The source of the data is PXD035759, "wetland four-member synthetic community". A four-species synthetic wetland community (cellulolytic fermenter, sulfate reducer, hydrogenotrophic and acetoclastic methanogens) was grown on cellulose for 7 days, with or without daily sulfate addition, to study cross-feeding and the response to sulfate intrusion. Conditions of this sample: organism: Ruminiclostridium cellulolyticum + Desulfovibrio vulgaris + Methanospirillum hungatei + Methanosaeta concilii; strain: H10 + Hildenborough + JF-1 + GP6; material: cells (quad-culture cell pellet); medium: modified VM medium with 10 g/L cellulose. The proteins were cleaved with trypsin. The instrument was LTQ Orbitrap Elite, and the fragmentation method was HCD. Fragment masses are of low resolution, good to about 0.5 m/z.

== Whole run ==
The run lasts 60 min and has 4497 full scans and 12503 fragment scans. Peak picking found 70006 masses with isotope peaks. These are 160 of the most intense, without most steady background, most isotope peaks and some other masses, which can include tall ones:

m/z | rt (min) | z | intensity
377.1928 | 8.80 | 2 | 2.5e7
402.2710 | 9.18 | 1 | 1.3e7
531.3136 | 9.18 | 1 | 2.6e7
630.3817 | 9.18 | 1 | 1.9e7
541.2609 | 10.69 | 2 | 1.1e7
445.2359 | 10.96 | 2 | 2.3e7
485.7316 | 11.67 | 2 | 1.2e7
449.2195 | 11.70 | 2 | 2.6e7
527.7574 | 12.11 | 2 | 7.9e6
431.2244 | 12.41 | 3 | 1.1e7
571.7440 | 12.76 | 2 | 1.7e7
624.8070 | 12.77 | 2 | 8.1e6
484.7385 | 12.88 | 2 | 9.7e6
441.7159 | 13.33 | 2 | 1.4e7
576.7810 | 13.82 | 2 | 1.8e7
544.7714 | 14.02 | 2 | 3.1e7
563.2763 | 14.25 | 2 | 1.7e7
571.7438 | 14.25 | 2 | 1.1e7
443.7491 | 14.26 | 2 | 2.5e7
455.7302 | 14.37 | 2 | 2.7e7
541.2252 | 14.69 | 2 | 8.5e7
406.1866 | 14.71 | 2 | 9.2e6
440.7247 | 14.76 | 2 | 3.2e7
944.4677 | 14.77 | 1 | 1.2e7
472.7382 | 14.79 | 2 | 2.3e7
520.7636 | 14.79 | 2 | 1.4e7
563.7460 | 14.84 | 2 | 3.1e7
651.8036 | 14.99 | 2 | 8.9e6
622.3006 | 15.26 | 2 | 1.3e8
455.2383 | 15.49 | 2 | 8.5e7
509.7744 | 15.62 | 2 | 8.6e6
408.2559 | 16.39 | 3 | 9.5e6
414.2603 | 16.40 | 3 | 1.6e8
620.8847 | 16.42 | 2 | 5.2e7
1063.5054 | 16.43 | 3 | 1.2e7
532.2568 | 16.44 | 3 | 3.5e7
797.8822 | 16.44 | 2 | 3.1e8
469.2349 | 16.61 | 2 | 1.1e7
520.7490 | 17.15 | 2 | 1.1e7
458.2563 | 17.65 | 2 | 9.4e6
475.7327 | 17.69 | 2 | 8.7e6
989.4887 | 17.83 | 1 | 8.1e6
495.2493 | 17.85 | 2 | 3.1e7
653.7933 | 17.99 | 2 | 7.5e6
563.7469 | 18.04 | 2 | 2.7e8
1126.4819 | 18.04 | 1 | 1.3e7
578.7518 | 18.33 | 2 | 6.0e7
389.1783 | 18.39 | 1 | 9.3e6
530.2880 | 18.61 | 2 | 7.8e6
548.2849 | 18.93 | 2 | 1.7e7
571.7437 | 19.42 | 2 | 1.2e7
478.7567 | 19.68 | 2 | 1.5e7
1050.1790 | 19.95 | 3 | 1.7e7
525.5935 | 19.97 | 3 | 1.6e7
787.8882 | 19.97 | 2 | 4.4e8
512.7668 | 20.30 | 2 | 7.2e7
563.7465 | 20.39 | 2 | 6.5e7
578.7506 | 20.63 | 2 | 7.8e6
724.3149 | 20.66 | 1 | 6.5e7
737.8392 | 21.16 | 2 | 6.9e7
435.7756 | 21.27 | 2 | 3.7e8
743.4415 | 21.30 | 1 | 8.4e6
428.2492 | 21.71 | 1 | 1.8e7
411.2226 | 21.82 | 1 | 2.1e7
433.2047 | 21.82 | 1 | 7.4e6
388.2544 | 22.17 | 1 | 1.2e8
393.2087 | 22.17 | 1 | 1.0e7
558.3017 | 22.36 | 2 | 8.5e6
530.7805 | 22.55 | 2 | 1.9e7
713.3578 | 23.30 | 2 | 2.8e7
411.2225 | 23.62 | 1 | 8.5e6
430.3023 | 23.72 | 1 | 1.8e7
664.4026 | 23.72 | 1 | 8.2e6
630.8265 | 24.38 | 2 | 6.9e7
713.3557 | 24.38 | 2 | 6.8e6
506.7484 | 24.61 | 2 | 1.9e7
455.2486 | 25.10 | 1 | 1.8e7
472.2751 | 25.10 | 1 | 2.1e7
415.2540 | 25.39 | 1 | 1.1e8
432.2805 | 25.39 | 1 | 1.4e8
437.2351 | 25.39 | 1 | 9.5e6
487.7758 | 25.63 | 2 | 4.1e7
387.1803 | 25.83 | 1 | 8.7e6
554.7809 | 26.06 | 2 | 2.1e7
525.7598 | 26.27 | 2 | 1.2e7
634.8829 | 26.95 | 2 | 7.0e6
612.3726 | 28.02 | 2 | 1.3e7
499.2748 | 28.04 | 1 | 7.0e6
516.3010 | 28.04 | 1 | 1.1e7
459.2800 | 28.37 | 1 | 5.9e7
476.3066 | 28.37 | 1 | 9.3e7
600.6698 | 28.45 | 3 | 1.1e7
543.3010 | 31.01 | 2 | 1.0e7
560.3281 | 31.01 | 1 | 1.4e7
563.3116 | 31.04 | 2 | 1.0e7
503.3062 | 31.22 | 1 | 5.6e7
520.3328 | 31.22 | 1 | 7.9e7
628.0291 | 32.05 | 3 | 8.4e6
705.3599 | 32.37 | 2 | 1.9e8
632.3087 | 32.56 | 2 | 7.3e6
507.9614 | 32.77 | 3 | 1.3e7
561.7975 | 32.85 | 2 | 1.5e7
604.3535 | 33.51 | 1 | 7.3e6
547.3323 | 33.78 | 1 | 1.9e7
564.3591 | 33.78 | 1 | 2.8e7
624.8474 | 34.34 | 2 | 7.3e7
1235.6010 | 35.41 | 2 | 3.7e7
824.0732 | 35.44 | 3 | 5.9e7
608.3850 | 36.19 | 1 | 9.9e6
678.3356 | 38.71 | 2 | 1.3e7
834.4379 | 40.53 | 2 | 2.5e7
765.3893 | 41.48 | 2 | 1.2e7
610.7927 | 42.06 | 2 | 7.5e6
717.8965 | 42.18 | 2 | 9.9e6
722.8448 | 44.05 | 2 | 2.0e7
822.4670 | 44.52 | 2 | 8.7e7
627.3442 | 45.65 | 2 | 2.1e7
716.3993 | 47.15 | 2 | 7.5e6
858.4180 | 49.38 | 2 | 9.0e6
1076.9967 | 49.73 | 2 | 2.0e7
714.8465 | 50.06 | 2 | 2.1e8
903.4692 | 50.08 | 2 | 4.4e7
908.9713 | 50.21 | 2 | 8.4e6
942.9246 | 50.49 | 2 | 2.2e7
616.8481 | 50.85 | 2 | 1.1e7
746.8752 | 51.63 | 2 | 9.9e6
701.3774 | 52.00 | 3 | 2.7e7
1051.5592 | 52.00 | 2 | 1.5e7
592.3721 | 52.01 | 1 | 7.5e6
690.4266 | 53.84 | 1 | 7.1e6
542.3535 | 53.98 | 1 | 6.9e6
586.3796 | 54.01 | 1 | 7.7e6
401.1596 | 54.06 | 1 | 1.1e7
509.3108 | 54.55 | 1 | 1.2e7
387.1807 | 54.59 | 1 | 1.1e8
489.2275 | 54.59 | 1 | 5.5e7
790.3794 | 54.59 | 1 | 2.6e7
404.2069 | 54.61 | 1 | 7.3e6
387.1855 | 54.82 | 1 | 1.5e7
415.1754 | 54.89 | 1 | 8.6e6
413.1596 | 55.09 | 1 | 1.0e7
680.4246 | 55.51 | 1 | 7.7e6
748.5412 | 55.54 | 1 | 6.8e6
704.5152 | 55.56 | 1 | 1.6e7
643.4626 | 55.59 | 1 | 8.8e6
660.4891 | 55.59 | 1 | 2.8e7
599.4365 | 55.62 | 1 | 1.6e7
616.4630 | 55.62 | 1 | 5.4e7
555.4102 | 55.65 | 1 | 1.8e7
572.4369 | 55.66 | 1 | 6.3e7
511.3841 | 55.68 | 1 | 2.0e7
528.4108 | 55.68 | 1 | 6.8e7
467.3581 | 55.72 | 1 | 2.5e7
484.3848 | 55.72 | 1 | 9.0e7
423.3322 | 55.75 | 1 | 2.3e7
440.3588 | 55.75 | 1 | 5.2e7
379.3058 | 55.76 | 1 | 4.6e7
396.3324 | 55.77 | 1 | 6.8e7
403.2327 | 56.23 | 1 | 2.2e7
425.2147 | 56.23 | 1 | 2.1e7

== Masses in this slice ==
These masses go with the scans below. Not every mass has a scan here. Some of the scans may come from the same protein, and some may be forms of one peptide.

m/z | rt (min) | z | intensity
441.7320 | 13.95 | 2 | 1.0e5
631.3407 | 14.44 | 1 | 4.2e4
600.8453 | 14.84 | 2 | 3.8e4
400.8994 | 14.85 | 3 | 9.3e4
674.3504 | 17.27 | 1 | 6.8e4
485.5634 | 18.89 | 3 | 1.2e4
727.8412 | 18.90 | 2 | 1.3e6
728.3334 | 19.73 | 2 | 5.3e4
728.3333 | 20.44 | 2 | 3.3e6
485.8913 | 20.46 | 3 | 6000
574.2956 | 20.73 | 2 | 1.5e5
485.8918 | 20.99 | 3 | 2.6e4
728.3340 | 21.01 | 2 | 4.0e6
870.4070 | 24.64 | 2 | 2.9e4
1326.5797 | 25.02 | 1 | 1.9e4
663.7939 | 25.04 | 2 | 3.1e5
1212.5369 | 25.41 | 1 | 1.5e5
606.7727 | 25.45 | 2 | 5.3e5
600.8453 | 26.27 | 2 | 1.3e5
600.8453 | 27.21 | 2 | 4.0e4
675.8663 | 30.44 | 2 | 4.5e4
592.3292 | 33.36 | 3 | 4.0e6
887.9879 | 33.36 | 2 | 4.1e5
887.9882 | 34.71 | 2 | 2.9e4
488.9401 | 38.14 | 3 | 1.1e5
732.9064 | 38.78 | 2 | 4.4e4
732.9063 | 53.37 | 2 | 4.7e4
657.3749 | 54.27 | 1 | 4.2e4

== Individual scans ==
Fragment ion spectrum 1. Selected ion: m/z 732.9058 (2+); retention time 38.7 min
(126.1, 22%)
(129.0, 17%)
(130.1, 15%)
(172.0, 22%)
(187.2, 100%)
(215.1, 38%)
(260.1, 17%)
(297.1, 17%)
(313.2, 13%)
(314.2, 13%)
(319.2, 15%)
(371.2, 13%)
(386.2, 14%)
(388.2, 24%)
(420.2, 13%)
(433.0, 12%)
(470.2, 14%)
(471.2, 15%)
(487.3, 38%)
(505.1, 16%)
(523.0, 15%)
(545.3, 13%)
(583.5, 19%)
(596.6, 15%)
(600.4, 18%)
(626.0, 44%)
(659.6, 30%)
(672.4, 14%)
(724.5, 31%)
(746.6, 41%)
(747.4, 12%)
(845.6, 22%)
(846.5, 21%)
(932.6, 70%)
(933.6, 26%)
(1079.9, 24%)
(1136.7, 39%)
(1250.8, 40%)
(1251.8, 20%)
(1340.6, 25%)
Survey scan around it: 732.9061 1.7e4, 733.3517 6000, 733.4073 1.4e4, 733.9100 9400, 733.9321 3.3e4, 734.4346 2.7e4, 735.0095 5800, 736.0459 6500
Match: TLNGFSVSGDVKIK
Certainty: 0.99
Fragment assignments: 129.0 [y1-H2O] | 187.2 [a2] | 215.1 [b2] | 260.1 [y2] | 371.2 [y3-NH3] | 386.2 [b4] | 388.2 [y3] | 487.3 [y4] | 505.1 [a5] | 626.0 [y12^2] | 659.6 [y6] | 746.6 [y7] | 747.4 [y7 13C] | 845.6 [y8] | 932.6 [y9] | 933.6 [y9 13C] | 1079.9 [y10] | 1136.7 [y11] | 1250.8 [y12] | 1251.8 [y12 13C]

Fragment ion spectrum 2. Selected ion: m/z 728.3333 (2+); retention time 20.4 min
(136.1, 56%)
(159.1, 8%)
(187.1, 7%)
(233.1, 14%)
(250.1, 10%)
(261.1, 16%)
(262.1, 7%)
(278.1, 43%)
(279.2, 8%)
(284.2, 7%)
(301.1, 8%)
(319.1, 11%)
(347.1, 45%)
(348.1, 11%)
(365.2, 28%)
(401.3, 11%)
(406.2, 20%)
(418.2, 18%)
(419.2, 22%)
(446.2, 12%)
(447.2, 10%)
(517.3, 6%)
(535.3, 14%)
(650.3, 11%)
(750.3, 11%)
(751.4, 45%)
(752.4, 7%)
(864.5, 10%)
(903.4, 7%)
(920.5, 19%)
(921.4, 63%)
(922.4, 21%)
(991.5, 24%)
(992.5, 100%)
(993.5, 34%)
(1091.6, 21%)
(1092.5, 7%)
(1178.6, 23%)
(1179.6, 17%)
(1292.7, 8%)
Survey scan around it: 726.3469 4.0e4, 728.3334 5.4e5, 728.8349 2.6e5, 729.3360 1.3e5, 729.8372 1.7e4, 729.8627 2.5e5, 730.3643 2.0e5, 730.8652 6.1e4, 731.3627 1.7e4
Match: YNSVAGITDESGN(+0.98)K
Certainty: 0.99
Fragment assignments: 250.1 [a2] | 261.1 [b2-NH3] | 278.1 [b2] | 301.1 [y3-H2O] | 319.1 [y3] | 347.1 [b3-H2O] | 365.2 [b3] | 406.2 [y4] | 446.2 [b4-H2O] | 535.3 [y5 or b5] | 650.3 [y6] | 751.4 [y7] | 752.4 [y7 13C] | 864.5 [y8] | 921.4 [y9] | 922.4 [y9 13C] | 992.5 [y10] | 993.5 [y10 13C] | 1091.6 [y11] | 1092.5 [y11 13C] | 1178.6 [y12] | 1179.6 [y12 13C] | 1292.7 [y13]

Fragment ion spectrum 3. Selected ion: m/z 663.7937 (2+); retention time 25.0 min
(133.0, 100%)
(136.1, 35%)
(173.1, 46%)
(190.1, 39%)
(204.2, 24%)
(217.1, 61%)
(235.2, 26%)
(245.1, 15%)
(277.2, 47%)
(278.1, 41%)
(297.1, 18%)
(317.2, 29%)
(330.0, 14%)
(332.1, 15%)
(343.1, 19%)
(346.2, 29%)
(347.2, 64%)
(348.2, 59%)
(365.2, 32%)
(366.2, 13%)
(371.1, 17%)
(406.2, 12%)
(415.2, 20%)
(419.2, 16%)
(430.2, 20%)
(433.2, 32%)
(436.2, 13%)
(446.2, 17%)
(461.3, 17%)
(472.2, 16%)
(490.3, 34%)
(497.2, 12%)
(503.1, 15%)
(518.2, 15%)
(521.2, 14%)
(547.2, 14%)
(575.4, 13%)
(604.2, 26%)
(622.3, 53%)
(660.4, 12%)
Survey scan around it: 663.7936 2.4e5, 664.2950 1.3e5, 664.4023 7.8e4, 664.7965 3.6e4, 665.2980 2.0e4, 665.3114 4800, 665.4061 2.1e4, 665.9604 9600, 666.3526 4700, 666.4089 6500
Compared with scan 2, this peptide measures about 129.08 Da lighter. The peaks in common include scan 2's b3. Shifted by that mass: scan 2's y3 to 190.1 (y2 here), y4 to 277.2 (y3 here), y6 to 521.2 (y5 here), y7 to 622.3 (y6 here).
Match: YNSVAGITDESGN
Certainty: 0.99
Fragment assignments: 133.0 [y1] | 190.1 [y2] | 277.2 [y3] | 347.2 [b3-H2O] | 365.2 [b3] | 406.2 [y4] | 436.2 [a4] | 446.2 [b4-H2O] | 518.2 [b5-NH3] | 521.2 [y5] | 604.2 [y6-H2O] | 622.3 [y6]

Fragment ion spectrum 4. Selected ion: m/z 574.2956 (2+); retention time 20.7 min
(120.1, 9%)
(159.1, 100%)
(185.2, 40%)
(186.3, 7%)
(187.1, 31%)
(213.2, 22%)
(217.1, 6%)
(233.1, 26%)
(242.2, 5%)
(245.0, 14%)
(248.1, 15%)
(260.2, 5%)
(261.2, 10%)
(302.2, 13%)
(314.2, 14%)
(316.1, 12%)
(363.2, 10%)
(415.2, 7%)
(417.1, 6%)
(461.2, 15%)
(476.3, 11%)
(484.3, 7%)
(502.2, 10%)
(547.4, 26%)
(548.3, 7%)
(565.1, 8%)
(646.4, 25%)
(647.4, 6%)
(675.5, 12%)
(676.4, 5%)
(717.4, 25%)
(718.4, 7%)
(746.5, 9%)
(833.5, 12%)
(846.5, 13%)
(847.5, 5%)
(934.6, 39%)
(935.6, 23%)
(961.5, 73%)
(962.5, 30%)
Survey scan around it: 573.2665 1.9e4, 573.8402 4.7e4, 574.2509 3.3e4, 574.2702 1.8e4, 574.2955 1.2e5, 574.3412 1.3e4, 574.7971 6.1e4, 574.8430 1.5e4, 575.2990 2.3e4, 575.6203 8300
Match: SVDEAVALDTK
Certainty: 0.99
Fragment assignments: 159.1 [a2] | 187.1 [b2] | 248.1 [y2] | 302.2 [b3] | 363.2 [y3] | 476.3 [y4] | 484.3 [b5-H2O] | 502.2 [b5] | 547.4 [y5] | 548.3 [y5 13C] | 646.4 [y6] | 647.4 [y6 13C] | 717.4 [y7] | 718.4 [y7 13C] | 846.5 [y8] | 847.5 [y8 13C] | 961.5 [y9] | 962.5 [y9 13C]

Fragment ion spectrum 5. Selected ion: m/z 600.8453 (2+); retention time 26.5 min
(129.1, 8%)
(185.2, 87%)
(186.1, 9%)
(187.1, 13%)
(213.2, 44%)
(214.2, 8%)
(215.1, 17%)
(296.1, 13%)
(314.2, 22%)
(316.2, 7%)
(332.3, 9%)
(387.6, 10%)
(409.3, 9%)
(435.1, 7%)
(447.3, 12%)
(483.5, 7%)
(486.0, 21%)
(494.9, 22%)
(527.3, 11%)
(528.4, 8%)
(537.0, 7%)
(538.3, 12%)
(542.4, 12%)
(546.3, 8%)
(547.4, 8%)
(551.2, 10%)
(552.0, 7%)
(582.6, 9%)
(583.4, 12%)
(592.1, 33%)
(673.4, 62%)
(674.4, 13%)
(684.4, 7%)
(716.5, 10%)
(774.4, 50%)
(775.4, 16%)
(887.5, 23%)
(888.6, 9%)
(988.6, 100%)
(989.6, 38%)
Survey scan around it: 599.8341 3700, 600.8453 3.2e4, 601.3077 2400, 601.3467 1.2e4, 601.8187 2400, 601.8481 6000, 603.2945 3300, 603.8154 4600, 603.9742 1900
Match: VITLTPEDGKK
Certainty: 0.99
Fragment assignments: 129.1 [y1-H2O] | 185.2 [a2] | 213.2 [b2] | 296.1 [b3-H2O] | 314.2 [b3] | 332.3 [y3] | 409.3 [b4-H2O] | 447.3 [y4] | 486.0 [y9-H2O^2] | 494.9 [y9^2] | 528.4 [b5] | 542.4 [y10-H2O^2] | 592.1 [precursor-H2O^2] | 673.4 [y6] | 674.4 [y6 13C] | 774.4 [y7] | 775.4 [y7 13C] | 887.5 [y8] | 888.6 [y8 13C] | 988.6 [y9] | 989.6 [y9 13C]

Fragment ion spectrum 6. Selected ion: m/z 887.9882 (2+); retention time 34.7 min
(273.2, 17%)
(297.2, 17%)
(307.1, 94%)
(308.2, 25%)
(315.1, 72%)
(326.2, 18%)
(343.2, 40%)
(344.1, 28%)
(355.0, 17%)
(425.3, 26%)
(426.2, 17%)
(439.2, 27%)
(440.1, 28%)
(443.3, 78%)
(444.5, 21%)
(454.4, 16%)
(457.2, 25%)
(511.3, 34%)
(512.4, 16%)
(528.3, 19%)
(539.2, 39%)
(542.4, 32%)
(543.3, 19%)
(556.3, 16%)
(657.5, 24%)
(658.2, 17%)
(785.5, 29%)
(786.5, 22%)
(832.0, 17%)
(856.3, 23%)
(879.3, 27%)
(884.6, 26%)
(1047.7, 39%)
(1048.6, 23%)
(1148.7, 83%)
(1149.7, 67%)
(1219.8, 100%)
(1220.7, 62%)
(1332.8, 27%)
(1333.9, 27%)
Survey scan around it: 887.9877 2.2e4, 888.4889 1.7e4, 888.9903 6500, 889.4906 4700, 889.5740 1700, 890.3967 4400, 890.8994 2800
Match: VAGNTLATYVQDVKPAK
Certainty: 0.99
Fragment assignments: 297.2 [y3-H2O] | 315.1 [y3] | 425.3 [b5-H2O] | 443.3 [b5 or y4] | 528.3 [a6] | 542.4 [y5] | 556.3 [b6] | 657.5 [y6] | 785.5 [y7] | 879.3 [precursor-H2O^2] | 884.6 [y8] | 1047.7 [y9] | 1048.6 [y9 13C] | 1148.7 [y10] | 1149.7 [y10 13C] | 1219.8 [y11] | 1220.7 [y11 13C] | 1332.8 [y12] | 1333.9 [y12 13C]

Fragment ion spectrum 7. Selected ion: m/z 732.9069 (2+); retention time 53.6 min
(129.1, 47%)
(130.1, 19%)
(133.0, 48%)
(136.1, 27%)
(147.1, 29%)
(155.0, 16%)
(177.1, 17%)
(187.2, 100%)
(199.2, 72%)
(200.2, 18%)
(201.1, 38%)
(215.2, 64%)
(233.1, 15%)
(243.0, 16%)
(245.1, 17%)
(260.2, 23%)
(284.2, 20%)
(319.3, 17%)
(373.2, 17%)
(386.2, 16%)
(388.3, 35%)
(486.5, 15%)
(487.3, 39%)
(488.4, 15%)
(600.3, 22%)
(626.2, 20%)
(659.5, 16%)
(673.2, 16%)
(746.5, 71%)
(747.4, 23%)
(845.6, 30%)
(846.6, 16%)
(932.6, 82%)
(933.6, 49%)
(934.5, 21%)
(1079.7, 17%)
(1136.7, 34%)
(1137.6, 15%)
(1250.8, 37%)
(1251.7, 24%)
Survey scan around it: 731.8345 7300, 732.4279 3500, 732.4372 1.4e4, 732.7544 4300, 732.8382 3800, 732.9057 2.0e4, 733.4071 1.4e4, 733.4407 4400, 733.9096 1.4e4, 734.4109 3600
The same precursor as scan 1, but 15 min later. The peaks in common include scan 1's y4, y6, y7, y8, y9, y10, y11 and y12.
Match: TLNGFSVSGDVKIK
Certainty: 0.99
Fragment assignments: 129.1 [y1-H2O] | 147.1 [y1] | 187.2 [a2] | 215.2 [b2] | 260.2 [y2] | 386.2 [b4] | 388.3 [y3] | 487.3 [y4] | 488.4 [y4 13C] | 659.5 [y6] | 746.5 [y7] | 747.4 [y7 13C] | 845.6 [y8] | 846.6 [y8 13C] | 932.6 [y9] | 933.6 [y9 13C] | 1079.7 [y10] | 1136.7 [y11] | 1137.6 [y11 13C] | 1250.8 [y12] | 1251.7 [y12 13C]

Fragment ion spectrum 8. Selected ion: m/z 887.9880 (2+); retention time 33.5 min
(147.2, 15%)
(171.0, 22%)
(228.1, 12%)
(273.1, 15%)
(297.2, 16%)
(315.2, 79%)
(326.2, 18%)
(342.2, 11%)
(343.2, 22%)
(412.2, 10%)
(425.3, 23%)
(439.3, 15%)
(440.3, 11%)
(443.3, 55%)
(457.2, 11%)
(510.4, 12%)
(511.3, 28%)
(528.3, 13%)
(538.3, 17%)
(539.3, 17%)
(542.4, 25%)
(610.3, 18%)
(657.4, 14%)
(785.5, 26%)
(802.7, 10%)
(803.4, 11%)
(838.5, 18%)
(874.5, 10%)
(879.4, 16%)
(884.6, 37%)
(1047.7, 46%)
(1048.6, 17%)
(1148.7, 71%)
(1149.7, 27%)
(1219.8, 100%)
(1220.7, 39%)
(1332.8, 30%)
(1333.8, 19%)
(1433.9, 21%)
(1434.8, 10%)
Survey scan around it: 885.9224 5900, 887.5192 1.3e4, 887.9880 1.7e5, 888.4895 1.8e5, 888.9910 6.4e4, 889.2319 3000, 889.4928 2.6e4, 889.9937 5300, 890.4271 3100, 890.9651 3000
The same precursor as scan 6. The peaks in common include that scan's y5, y6, y7, y8, y9, y10, y11 and y12.
Match: VAGNTLATYVQDVKPAK
Certainty: 0.99
Fragment assignments: 147.2 [y1] | 171.0 [b2] | 228.1 [b3] | 297.2 [y3-H2O] | 315.2 [y3] | 342.2 [b4] | 425.3 [b5-H2O or y4-H2O] | 443.3 [y4 or b5] | 538.3 [b6-H2O] | 539.3 [b6-NH3] | 542.4 [y5] | 610.3 [b7-NH3] | 657.4 [y6] | 785.5 [y7] | 838.5 [y16^2] | 874.5 [b9-NH3] | 879.4 [precursor-H2O^2] | 884.6 [y8] | 1047.7 [y9] | 1048.6 [y9 13C] | 1148.7 [y10] | 1149.7 [y10 13C] | 1219.8 [y11] | 1220.7 [y11 13C] | 1332.8 [y12] | 1333.8 [y12 13C] | 1433.9 [y13] | 1434.8 [y13 13C]

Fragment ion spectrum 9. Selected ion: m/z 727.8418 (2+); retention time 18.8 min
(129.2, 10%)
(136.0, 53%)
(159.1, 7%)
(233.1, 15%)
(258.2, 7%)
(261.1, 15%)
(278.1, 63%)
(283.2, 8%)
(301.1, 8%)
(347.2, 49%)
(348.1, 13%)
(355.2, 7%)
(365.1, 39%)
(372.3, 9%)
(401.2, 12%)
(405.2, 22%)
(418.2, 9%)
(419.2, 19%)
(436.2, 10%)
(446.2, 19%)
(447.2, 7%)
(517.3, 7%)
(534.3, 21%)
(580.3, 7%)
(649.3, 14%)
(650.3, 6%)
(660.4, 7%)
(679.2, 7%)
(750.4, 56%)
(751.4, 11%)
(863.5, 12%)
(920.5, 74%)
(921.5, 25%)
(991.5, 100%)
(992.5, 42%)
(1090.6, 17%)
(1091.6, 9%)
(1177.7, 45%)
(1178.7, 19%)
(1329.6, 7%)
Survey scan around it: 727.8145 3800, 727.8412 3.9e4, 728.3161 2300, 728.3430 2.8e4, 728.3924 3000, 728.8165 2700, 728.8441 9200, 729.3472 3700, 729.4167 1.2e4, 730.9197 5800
Relative to scan 3, this peptide measures about 128.10 Da heavier. Recurring here: scan 3's b3. Shifted by that mass: that scan's y3 to 405.2 (y4 here), y4 to 534.3 (y5 here), y5 to 649.3 (y6 here), y6 to 750.4 (y7 here).
Match: YNSVAGITDESGNK
Certainty: 0.99
Fragment assignments: 129.2 [y1-H2O] | 261.1 [b2-NH3 or y2] | 278.1 [b2] | 301.1 [y3-NH3] | 347.2 [b3-H2O] | 365.1 [b3] | 405.2 [y4] | 436.2 [a4] | 446.2 [b4-H2O] | 534.3 [y5] | 580.3 [y12-H2O^2] | 649.3 [y6] | 650.3 [y6 13C] | 750.4 [y7] | 751.4 [y7 13C] | 863.5 [y8] | 920.5 [y9] | 921.5 [b9] | 991.5 [y10] | 992.5 [y10 13C] | 1090.6 [y11] | 1091.6 [y11 13C] | 1177.7 [y12] | 1178.7 [y12 13C]

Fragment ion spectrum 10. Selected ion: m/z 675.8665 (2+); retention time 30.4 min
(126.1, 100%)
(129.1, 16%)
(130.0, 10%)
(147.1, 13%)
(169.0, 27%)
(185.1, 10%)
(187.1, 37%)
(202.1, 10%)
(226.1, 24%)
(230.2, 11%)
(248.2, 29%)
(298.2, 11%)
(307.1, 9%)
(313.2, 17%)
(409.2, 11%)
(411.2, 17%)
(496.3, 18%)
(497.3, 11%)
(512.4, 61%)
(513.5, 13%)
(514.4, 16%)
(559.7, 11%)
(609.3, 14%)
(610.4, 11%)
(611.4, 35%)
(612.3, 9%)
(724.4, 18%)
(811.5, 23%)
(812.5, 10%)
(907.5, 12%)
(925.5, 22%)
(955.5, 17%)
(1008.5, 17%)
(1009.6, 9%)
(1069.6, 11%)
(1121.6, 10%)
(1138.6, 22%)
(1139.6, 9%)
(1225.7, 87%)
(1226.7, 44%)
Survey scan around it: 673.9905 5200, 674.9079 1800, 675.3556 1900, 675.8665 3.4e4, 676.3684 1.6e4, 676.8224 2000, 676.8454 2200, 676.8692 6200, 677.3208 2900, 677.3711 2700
Match: TLQTAQYIADVK
Certainty: 0.85
Competing matches: none of these [0.15]
Fragment assignments: 129.1 [y1-H2O] | 147.1 [y1] | 187.1 [a2] | 907.5 [y8] | 1008.5 [y9] | 1009.6 [y9 13C]

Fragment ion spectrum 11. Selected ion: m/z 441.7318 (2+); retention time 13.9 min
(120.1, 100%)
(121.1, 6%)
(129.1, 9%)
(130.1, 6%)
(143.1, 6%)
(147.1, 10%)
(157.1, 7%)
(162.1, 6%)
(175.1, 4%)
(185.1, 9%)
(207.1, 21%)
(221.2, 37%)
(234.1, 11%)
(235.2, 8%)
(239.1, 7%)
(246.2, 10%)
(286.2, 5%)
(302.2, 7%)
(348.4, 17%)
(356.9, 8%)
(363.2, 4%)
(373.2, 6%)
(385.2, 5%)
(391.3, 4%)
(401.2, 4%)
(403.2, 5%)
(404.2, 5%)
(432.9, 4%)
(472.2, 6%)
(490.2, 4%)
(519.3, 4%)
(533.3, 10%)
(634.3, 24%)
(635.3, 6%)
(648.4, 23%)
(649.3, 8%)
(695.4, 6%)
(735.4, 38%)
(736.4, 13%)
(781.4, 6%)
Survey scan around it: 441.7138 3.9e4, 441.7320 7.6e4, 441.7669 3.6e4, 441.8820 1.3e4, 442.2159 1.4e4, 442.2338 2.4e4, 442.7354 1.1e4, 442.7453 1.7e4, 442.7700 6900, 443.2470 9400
Match: FSDSTVVK
Certainty: 0.99
Fragment assignments: 129.1 [y1-H2O] | 147.1 [y1] | 207.1 [a2] | 235.2 [b2] | 246.2 [y2] | 432.9 [precursor-H2O^2] | 533.3 [y5] | 648.4 [y6] | 649.3 [y6 13C] | 735.4 [y7] | 736.4 [b7]

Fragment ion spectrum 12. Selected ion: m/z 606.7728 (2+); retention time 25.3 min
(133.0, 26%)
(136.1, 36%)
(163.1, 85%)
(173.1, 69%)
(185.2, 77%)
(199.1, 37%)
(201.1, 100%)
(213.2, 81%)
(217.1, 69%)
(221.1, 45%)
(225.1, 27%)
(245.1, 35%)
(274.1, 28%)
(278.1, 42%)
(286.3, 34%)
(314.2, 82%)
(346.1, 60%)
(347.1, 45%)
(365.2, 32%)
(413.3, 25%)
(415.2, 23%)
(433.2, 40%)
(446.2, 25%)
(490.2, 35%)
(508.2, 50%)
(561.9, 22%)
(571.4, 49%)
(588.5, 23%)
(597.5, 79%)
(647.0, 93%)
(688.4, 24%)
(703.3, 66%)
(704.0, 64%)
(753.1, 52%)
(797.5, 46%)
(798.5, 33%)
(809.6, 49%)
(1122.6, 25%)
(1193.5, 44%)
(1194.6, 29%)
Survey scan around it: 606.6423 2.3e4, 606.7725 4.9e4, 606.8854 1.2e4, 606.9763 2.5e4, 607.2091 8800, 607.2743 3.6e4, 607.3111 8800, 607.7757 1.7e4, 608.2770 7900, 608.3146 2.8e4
Relative to scan 3, this peptide measures about 114.04 Da lighter. Recurring here: scan 3's b3. Moved by the same mass: scan 3's y3 to 163.1 (y2 here), y6 to 508.2 (y5 here).
Match: YNSVAGITDESG
Certainty: 0.90
Fragment assignments: 163.1 [y2] | 274.1 [y3-H2O] | 278.1 [b2] | 365.2 [b3] | 446.2 [b4-H2O] | 508.2 [y5] | 597.5 [precursor-H2O^2] | 688.4 [b7-NH3]

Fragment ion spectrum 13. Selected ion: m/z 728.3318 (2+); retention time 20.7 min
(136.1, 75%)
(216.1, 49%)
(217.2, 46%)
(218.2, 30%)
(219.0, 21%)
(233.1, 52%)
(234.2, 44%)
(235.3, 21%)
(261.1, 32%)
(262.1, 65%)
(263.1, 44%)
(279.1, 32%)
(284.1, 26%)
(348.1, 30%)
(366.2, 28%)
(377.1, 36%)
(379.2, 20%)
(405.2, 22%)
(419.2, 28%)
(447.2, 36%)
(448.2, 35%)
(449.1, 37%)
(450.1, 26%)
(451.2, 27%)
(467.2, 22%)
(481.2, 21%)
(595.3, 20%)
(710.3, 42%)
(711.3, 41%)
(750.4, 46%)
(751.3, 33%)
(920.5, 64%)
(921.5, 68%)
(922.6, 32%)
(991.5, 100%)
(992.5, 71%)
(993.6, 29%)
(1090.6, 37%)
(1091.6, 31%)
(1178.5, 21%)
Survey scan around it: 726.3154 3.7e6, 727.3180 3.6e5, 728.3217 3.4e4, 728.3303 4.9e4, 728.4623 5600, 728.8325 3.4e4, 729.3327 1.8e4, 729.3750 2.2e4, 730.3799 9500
Relative to scan 9, the neutral mass is about 0.98 Da heavier. Shared peaks include that scan's y4, y7, y9, y10 and y11.
Match: YN(+0.98)SVAGITDESGNK
Certainty: 0.95
Fragment assignments: 261.1 [y2 or b2-H2O] | 262.1 [b2-NH3] | 279.1 [b2] | 348.1 [b3-H2O] | 366.2 [b3] | 405.2 [y4] | 447.2 [b4-H2O] | 750.4 [y7] | 920.5 [y9] | 991.5 [y10] | 992.5 [y10 13C] | 1090.6 [y11] | 1091.6 [y11 13C] | 1178.5 [b12-NH3]

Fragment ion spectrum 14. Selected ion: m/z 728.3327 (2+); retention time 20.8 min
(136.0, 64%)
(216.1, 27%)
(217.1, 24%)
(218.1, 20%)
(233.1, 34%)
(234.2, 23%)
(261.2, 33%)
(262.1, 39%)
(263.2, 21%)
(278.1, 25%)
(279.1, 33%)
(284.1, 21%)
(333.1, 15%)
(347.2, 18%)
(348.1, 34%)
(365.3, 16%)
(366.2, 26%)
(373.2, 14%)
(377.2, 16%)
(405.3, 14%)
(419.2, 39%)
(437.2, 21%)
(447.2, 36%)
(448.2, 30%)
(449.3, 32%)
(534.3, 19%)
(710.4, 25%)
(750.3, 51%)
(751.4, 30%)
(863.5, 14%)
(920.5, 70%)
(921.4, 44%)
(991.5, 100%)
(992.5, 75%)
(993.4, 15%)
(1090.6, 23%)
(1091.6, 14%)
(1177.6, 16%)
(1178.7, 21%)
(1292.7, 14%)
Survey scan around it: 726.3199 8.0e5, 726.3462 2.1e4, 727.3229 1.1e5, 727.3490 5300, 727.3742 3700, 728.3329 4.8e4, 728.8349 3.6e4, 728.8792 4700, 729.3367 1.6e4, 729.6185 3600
The same precursor as scan 13 and at about the same time. Shared peaks include scan 13's b2, b3, y4, y7, y9, y10 and y11.
Match: YN(+0.98)SVAGITDESGNK
Certainty: 0.90
Fragment assignments: 261.2 [y2] | 262.1 [b2-NH3] | 279.1 [b2] | 348.1 [b3-H2O] | 366.2 [b3] | 405.3 [y4] | 437.2 [a4] | 447.2 [b4-H2O] | 534.3 [y5] | 750.3 [y7] | 751.4 [y7 13C] | 863.5 [y8] | 920.5 [y9] | 921.4 [y9 13C] | 991.5 [y10] | 992.5 [y10 13C] | 1090.6 [y11] | 1091.6 [y11 13C] | 1177.6 [y12] | 1292.7 [y13]

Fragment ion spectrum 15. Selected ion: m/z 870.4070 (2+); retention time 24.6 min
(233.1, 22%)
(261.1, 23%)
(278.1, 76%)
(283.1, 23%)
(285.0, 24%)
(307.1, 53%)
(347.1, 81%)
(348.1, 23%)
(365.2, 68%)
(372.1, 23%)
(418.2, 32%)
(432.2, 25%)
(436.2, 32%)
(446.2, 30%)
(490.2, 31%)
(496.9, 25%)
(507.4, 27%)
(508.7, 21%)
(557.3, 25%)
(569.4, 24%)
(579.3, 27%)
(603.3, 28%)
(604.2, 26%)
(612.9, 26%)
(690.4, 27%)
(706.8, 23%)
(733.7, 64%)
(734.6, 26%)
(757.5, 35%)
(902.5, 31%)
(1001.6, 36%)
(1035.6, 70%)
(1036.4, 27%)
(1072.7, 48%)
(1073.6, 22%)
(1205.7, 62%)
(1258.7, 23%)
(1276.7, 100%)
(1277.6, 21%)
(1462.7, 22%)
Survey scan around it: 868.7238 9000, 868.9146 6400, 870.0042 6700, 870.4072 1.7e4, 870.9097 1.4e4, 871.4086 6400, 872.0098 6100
Relative to scan 9, this peptide measures about 285.13 Da heavier. The peaks in common include scan 9's b2 and b3. Shifted by that mass: scan 9's y4 to 690.4 (y7 here), y7 to 1035.6 (y10 here), y9 to 1205.7 (y12 here), y10 to 1276.7 (y13 here), y12 to 1462.7 (y15 here).
Match: YNSVAGITDESGNKVAD
Certainty: 0.99
Fragment assignments: 261.1 [b2-NH3] | 278.1 [b2] | 347.1 [b3-H2O] | 365.2 [b3] | 432.2 [y4] | 446.2 [b4-H2O] | 507.4 [a5] | 603.3 [y6] | 690.4 [y7] | 1035.6 [y10] | 1036.4 [y10 13C] | 1205.7 [y12] | 1258.7 [y13-H2O] | 1276.7 [y13] | 1277.6 [y13 13C] | 1462.7 [y15]

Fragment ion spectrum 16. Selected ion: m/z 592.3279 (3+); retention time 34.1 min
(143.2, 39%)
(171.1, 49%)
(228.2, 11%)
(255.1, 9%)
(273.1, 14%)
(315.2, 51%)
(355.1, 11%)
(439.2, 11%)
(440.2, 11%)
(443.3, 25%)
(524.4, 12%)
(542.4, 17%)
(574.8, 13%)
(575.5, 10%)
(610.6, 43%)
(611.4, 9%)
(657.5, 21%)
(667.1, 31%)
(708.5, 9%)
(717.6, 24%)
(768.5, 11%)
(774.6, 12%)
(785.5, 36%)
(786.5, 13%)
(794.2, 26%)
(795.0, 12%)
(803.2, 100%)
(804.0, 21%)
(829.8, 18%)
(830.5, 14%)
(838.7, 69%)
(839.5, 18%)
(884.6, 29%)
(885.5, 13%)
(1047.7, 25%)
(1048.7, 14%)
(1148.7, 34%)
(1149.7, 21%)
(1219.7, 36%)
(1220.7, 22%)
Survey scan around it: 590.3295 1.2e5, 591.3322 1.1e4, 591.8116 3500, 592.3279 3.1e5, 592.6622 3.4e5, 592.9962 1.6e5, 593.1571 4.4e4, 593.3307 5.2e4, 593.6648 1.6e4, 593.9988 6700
Same neutral mass as scan 6, at another charge. Recurring here: that scan's y3, y5, y6, y7, y8, y9, y10 and y11.
Match: VAGNTLATYVQDVKPAK
Certainty: 0.99
Fragment assignments: 143.2 [a2] | 171.1 [b2] | 228.2 [b3] | 315.2 [y3] | 443.3 [y4 or b5] | 524.4 [y9^2 or y5-H2O] | 542.4 [y5] | 574.8 [y10^2] | 610.6 [y11^2] | 657.5 [y6] | 667.1 [y12^2 or b13^2] | 708.5 [y13-H2O^2] | 717.6 [y13^2] | 768.5 [y7-NH3] | 774.6 [y14^2] | 785.5 [y7] | 786.5 [y7 13C] | 794.2 [y15-H2O^2] | 803.2 [y15^2] | 838.7 [y16^2] | 884.6 [y8] | 885.5 [y8 13C] | 1047.7 [y9] | 1048.7 [y9 13C] | 1148.7 [y10] | 1149.7 [y10 13C] | 1219.7 [y11] | 1220.7 [y11 13C]

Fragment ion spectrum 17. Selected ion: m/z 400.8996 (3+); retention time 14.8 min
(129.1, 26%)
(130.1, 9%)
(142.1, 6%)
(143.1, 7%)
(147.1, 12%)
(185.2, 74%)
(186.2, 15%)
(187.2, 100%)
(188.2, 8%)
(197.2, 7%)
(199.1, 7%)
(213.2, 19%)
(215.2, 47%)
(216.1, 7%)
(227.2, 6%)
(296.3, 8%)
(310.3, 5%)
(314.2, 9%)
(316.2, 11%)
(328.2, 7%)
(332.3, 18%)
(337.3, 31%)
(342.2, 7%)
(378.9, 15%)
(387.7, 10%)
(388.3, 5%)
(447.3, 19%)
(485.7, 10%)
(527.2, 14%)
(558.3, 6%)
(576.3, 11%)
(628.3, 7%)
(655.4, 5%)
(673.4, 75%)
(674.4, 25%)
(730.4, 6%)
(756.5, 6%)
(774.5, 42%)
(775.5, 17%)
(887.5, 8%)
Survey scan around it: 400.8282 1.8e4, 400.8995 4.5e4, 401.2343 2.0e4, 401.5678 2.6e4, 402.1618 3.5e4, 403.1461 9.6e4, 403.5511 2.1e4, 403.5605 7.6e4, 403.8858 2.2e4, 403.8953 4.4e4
The same neutral mass as scan 5, at another charge, but 12 min earlier. Recurring here: scan 5's b2, b3, y3, y4, y6, y7 and y8.
Match: VITLTPEDGKK
Certainty: 0.99
Fragment assignments: 129.1 [y1-H2O] | 147.1 [y1] | 185.2 [a2] | 213.2 [b2] | 296.3 [b3-H2O] | 314.2 [b3] | 328.2 [y6-H2O^2] | 332.3 [y3] | 337.3 [y6^2] | 378.9 [y7-H2O^2] | 387.7 [y7^2] | 447.3 [y4] | 558.3 [y5-H2O] | 576.3 [y5] | 655.4 [y6-H2O] | 673.4 [y6] | 674.4 [y6 13C] | 756.5 [y7-H2O] | 774.5 [y7] | 775.5 [y7 13C] | 887.5 [y8]

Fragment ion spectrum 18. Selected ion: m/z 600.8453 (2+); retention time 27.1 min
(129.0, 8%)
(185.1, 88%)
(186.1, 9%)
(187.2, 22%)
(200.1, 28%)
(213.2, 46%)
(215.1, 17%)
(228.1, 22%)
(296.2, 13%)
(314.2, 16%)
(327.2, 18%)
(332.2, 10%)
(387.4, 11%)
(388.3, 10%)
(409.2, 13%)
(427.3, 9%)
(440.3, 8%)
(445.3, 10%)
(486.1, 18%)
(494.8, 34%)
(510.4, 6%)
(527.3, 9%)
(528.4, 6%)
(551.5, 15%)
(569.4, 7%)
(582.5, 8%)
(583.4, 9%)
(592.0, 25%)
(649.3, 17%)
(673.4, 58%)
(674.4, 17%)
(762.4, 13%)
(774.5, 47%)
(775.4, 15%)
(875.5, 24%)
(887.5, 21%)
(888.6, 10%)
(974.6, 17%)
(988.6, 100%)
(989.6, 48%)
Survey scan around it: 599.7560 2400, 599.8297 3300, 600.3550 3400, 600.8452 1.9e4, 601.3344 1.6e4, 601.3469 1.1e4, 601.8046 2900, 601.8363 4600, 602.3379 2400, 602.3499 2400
Same precursor as scan 5. Shared peaks include scan 5's b3, b5, y3, y6, y7, y8, y9 and y9^2.
Match: VITLTPEDGKK
Certainty: 0.99
Fragment assignments: 185.1 [a2] | 213.2 [b2] | 296.2 [b3-H2O] | 314.2 [b3] | 332.2 [y3] | 427.3 [b4] | 494.8 [y9^2] | 510.4 [b5-H2O] | 528.4 [b5] | 551.5 [y10^2] | 592.0 [precursor-H2O^2] | 673.4 [y6] | 674.4 [y6 13C] | 774.5 [y7] | 775.4 [y7 13C] | 887.5 [y8] | 888.6 [y8 13C] | 988.6 [y9] | 989.6 [y9 13C]

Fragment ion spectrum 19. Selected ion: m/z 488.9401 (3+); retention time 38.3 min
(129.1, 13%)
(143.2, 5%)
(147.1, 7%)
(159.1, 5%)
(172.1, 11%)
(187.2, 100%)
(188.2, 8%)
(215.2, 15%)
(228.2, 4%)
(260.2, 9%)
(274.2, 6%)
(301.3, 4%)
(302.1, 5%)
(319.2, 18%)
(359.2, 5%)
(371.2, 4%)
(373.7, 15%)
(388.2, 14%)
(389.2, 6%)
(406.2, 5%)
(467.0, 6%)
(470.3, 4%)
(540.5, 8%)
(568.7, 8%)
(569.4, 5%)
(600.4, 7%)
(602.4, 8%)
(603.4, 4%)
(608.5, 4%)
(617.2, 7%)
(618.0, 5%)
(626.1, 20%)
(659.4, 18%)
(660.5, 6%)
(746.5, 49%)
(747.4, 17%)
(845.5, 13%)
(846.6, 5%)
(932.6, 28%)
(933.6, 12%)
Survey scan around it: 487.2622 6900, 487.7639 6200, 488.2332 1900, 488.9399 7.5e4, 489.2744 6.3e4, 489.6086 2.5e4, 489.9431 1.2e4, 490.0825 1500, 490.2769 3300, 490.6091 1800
The same neutral mass as scan 7, at another charge, but 15 min earlier. Recurring here: that scan's b2, y1, y2, y3, y6, y7, y8 and y9.
Match: TLNGFSVSGDVKIK
Certainty: 0.99
Fragment assignments: 129.1 [y1-H2O] | 147.1 [y1] | 187.2 [a2] | 215.2 [b2] | 260.2 [y2] | 373.7 [y7^2] | 388.2 [y3] | 467.0 [y9^2] | 470.3 [y4-NH3] | 540.5 [y10^2] | 568.7 [y11^2] | 602.4 [y5] | 626.1 [y12^2] | 659.4 [y6] | 660.5 [y6 13C] | 746.5 [y7] | 747.4 [y7 13C] | 845.5 [y8] | 846.6 [y8 13C] | 932.6 [y9] | 933.6 [y9 13C]

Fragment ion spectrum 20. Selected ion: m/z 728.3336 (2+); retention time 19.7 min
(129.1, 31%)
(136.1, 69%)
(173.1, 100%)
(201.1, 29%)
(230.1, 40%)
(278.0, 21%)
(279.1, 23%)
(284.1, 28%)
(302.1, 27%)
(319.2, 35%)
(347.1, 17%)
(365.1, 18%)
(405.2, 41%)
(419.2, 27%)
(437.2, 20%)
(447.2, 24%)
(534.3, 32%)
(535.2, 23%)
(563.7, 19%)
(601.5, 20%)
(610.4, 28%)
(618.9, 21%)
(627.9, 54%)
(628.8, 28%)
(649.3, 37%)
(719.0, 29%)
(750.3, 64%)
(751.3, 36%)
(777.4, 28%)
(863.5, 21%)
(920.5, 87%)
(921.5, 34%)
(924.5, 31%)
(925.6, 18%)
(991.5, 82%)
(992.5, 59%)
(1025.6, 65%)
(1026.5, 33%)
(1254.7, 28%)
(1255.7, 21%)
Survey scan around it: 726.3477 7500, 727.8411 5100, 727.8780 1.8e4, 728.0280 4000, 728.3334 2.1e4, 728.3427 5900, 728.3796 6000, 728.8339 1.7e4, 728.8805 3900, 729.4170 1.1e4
Same precursor as scan 14. Shared peaks include that scan's b2, y4, y5, y7, y8, y9 and y10.
Match: YN(+0.98)SVAGITDESGNK
Certainty: 0.55
Competing matches: none of these [0.45]
Fragment assignments: 129.1 [y1-H2O] | 279.1 [b2] | 405.2 [y4] | 437.2 [a4] | 447.2 [b4-H2O] | 534.3 [y5] | 649.3 [y6] | 750.3 [y7] | 751.3 [y7 13C] | 863.5 [y8] | 920.5 [y9] | 921.5 [y9 13C] | 991.5 [y10] | 992.5 [y10 13C]

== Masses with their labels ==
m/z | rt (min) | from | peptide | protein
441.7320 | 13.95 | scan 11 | FSDSTVVK | SLH domain-containing protein (B8I1Q1)
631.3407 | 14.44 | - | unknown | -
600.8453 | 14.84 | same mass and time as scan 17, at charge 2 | VITLTPEDGKK | SLH domain-containing protein (B8I1Q1)
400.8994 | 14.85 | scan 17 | VITLTPEDGKK | SLH domain-containing protein (B8I1Q1)
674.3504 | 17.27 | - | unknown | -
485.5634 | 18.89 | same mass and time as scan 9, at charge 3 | YNSVAGITDESGNK | SLH domain-containing protein (B8I1Q1)
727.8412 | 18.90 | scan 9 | YNSVAGITDESGNK | SLH domain-containing protein (B8I1Q1)
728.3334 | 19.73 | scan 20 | YN(+0.98)SVAGITDESGNK (uncertain) | SLH domain-containing protein (B8I1Q1), if the peptide is right
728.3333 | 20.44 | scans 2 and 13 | YNSVAGITDESGN(+0.98)K | SLH domain-containing protein (B8I1Q1)
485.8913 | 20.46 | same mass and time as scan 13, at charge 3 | YN(+0.98)SVAGITDESGNK | SLH domain-containing protein (B8I1Q1)
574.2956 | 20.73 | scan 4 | SVDEAVALDTK | SLH domain-containing protein (B8I1Q1)
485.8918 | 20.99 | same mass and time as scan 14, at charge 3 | YN(+0.98)SVAGITDESGNK | SLH domain-containing protein (B8I1Q1)
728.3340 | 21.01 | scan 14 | YN(+0.98)SVAGITDESGNK | SLH domain-containing protein (B8I1Q1)
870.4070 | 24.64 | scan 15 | YNSVAGITDESGNKVAD | SLH domain-containing protein (B8I1Q1)
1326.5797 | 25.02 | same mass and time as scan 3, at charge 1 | YNSVAGITDESGN | SLH domain-containing protein (B8I1Q1)
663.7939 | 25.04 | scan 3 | YNSVAGITDESGN | SLH domain-containing protein (B8I1Q1)
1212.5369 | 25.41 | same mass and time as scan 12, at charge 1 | YNSVAGITDESG | SLH domain-containing protein (B8I1Q1)
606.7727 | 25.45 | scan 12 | YNSVAGITDESG | SLH domain-containing protein (B8I1Q1)
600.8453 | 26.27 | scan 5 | VITLTPEDGKK | SLH domain-containing protein (B8I1Q1)
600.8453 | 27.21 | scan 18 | VITLTPEDGKK | SLH domain-containing protein (B8I1Q1)
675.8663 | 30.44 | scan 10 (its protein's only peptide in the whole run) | TLQTAQYIADVK | Phosphoglycerate mutase (B8I776) (rests on one peptide)
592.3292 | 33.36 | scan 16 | VAGNTLATYVQDVKPAK | SLH domain-containing protein (B8I1Q1)
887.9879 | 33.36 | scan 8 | VAGNTLATYVQDVKPAK | SLH domain-containing protein (B8I1Q1)
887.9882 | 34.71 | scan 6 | VAGNTLATYVQDVKPAK | SLH domain-containing protein (B8I1Q1)
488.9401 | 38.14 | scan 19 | TLNGFSVSGDVKIK | SLH domain-containing protein (B8I1Q1)
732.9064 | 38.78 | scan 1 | TLNGFSVSGDVKIK | SLH domain-containing protein (B8I1Q1)
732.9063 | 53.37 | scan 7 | TLNGFSVSGDVKIK | SLH domain-containing protein (B8I1Q1)
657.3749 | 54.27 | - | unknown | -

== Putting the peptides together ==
- Scans 1, 2, 3, 4, 5, 6, 7, 8, 9, 11, 12, 13, 14, 15, 16, 17, 18 and 19: 9 peptides of SLH domain-containing protein (Ccel_3398, B8I1Q1). These scans cover residues 750-766, 851-861, 911-924 and 932-967 of its 974 residues. Scan 20 may belong here too.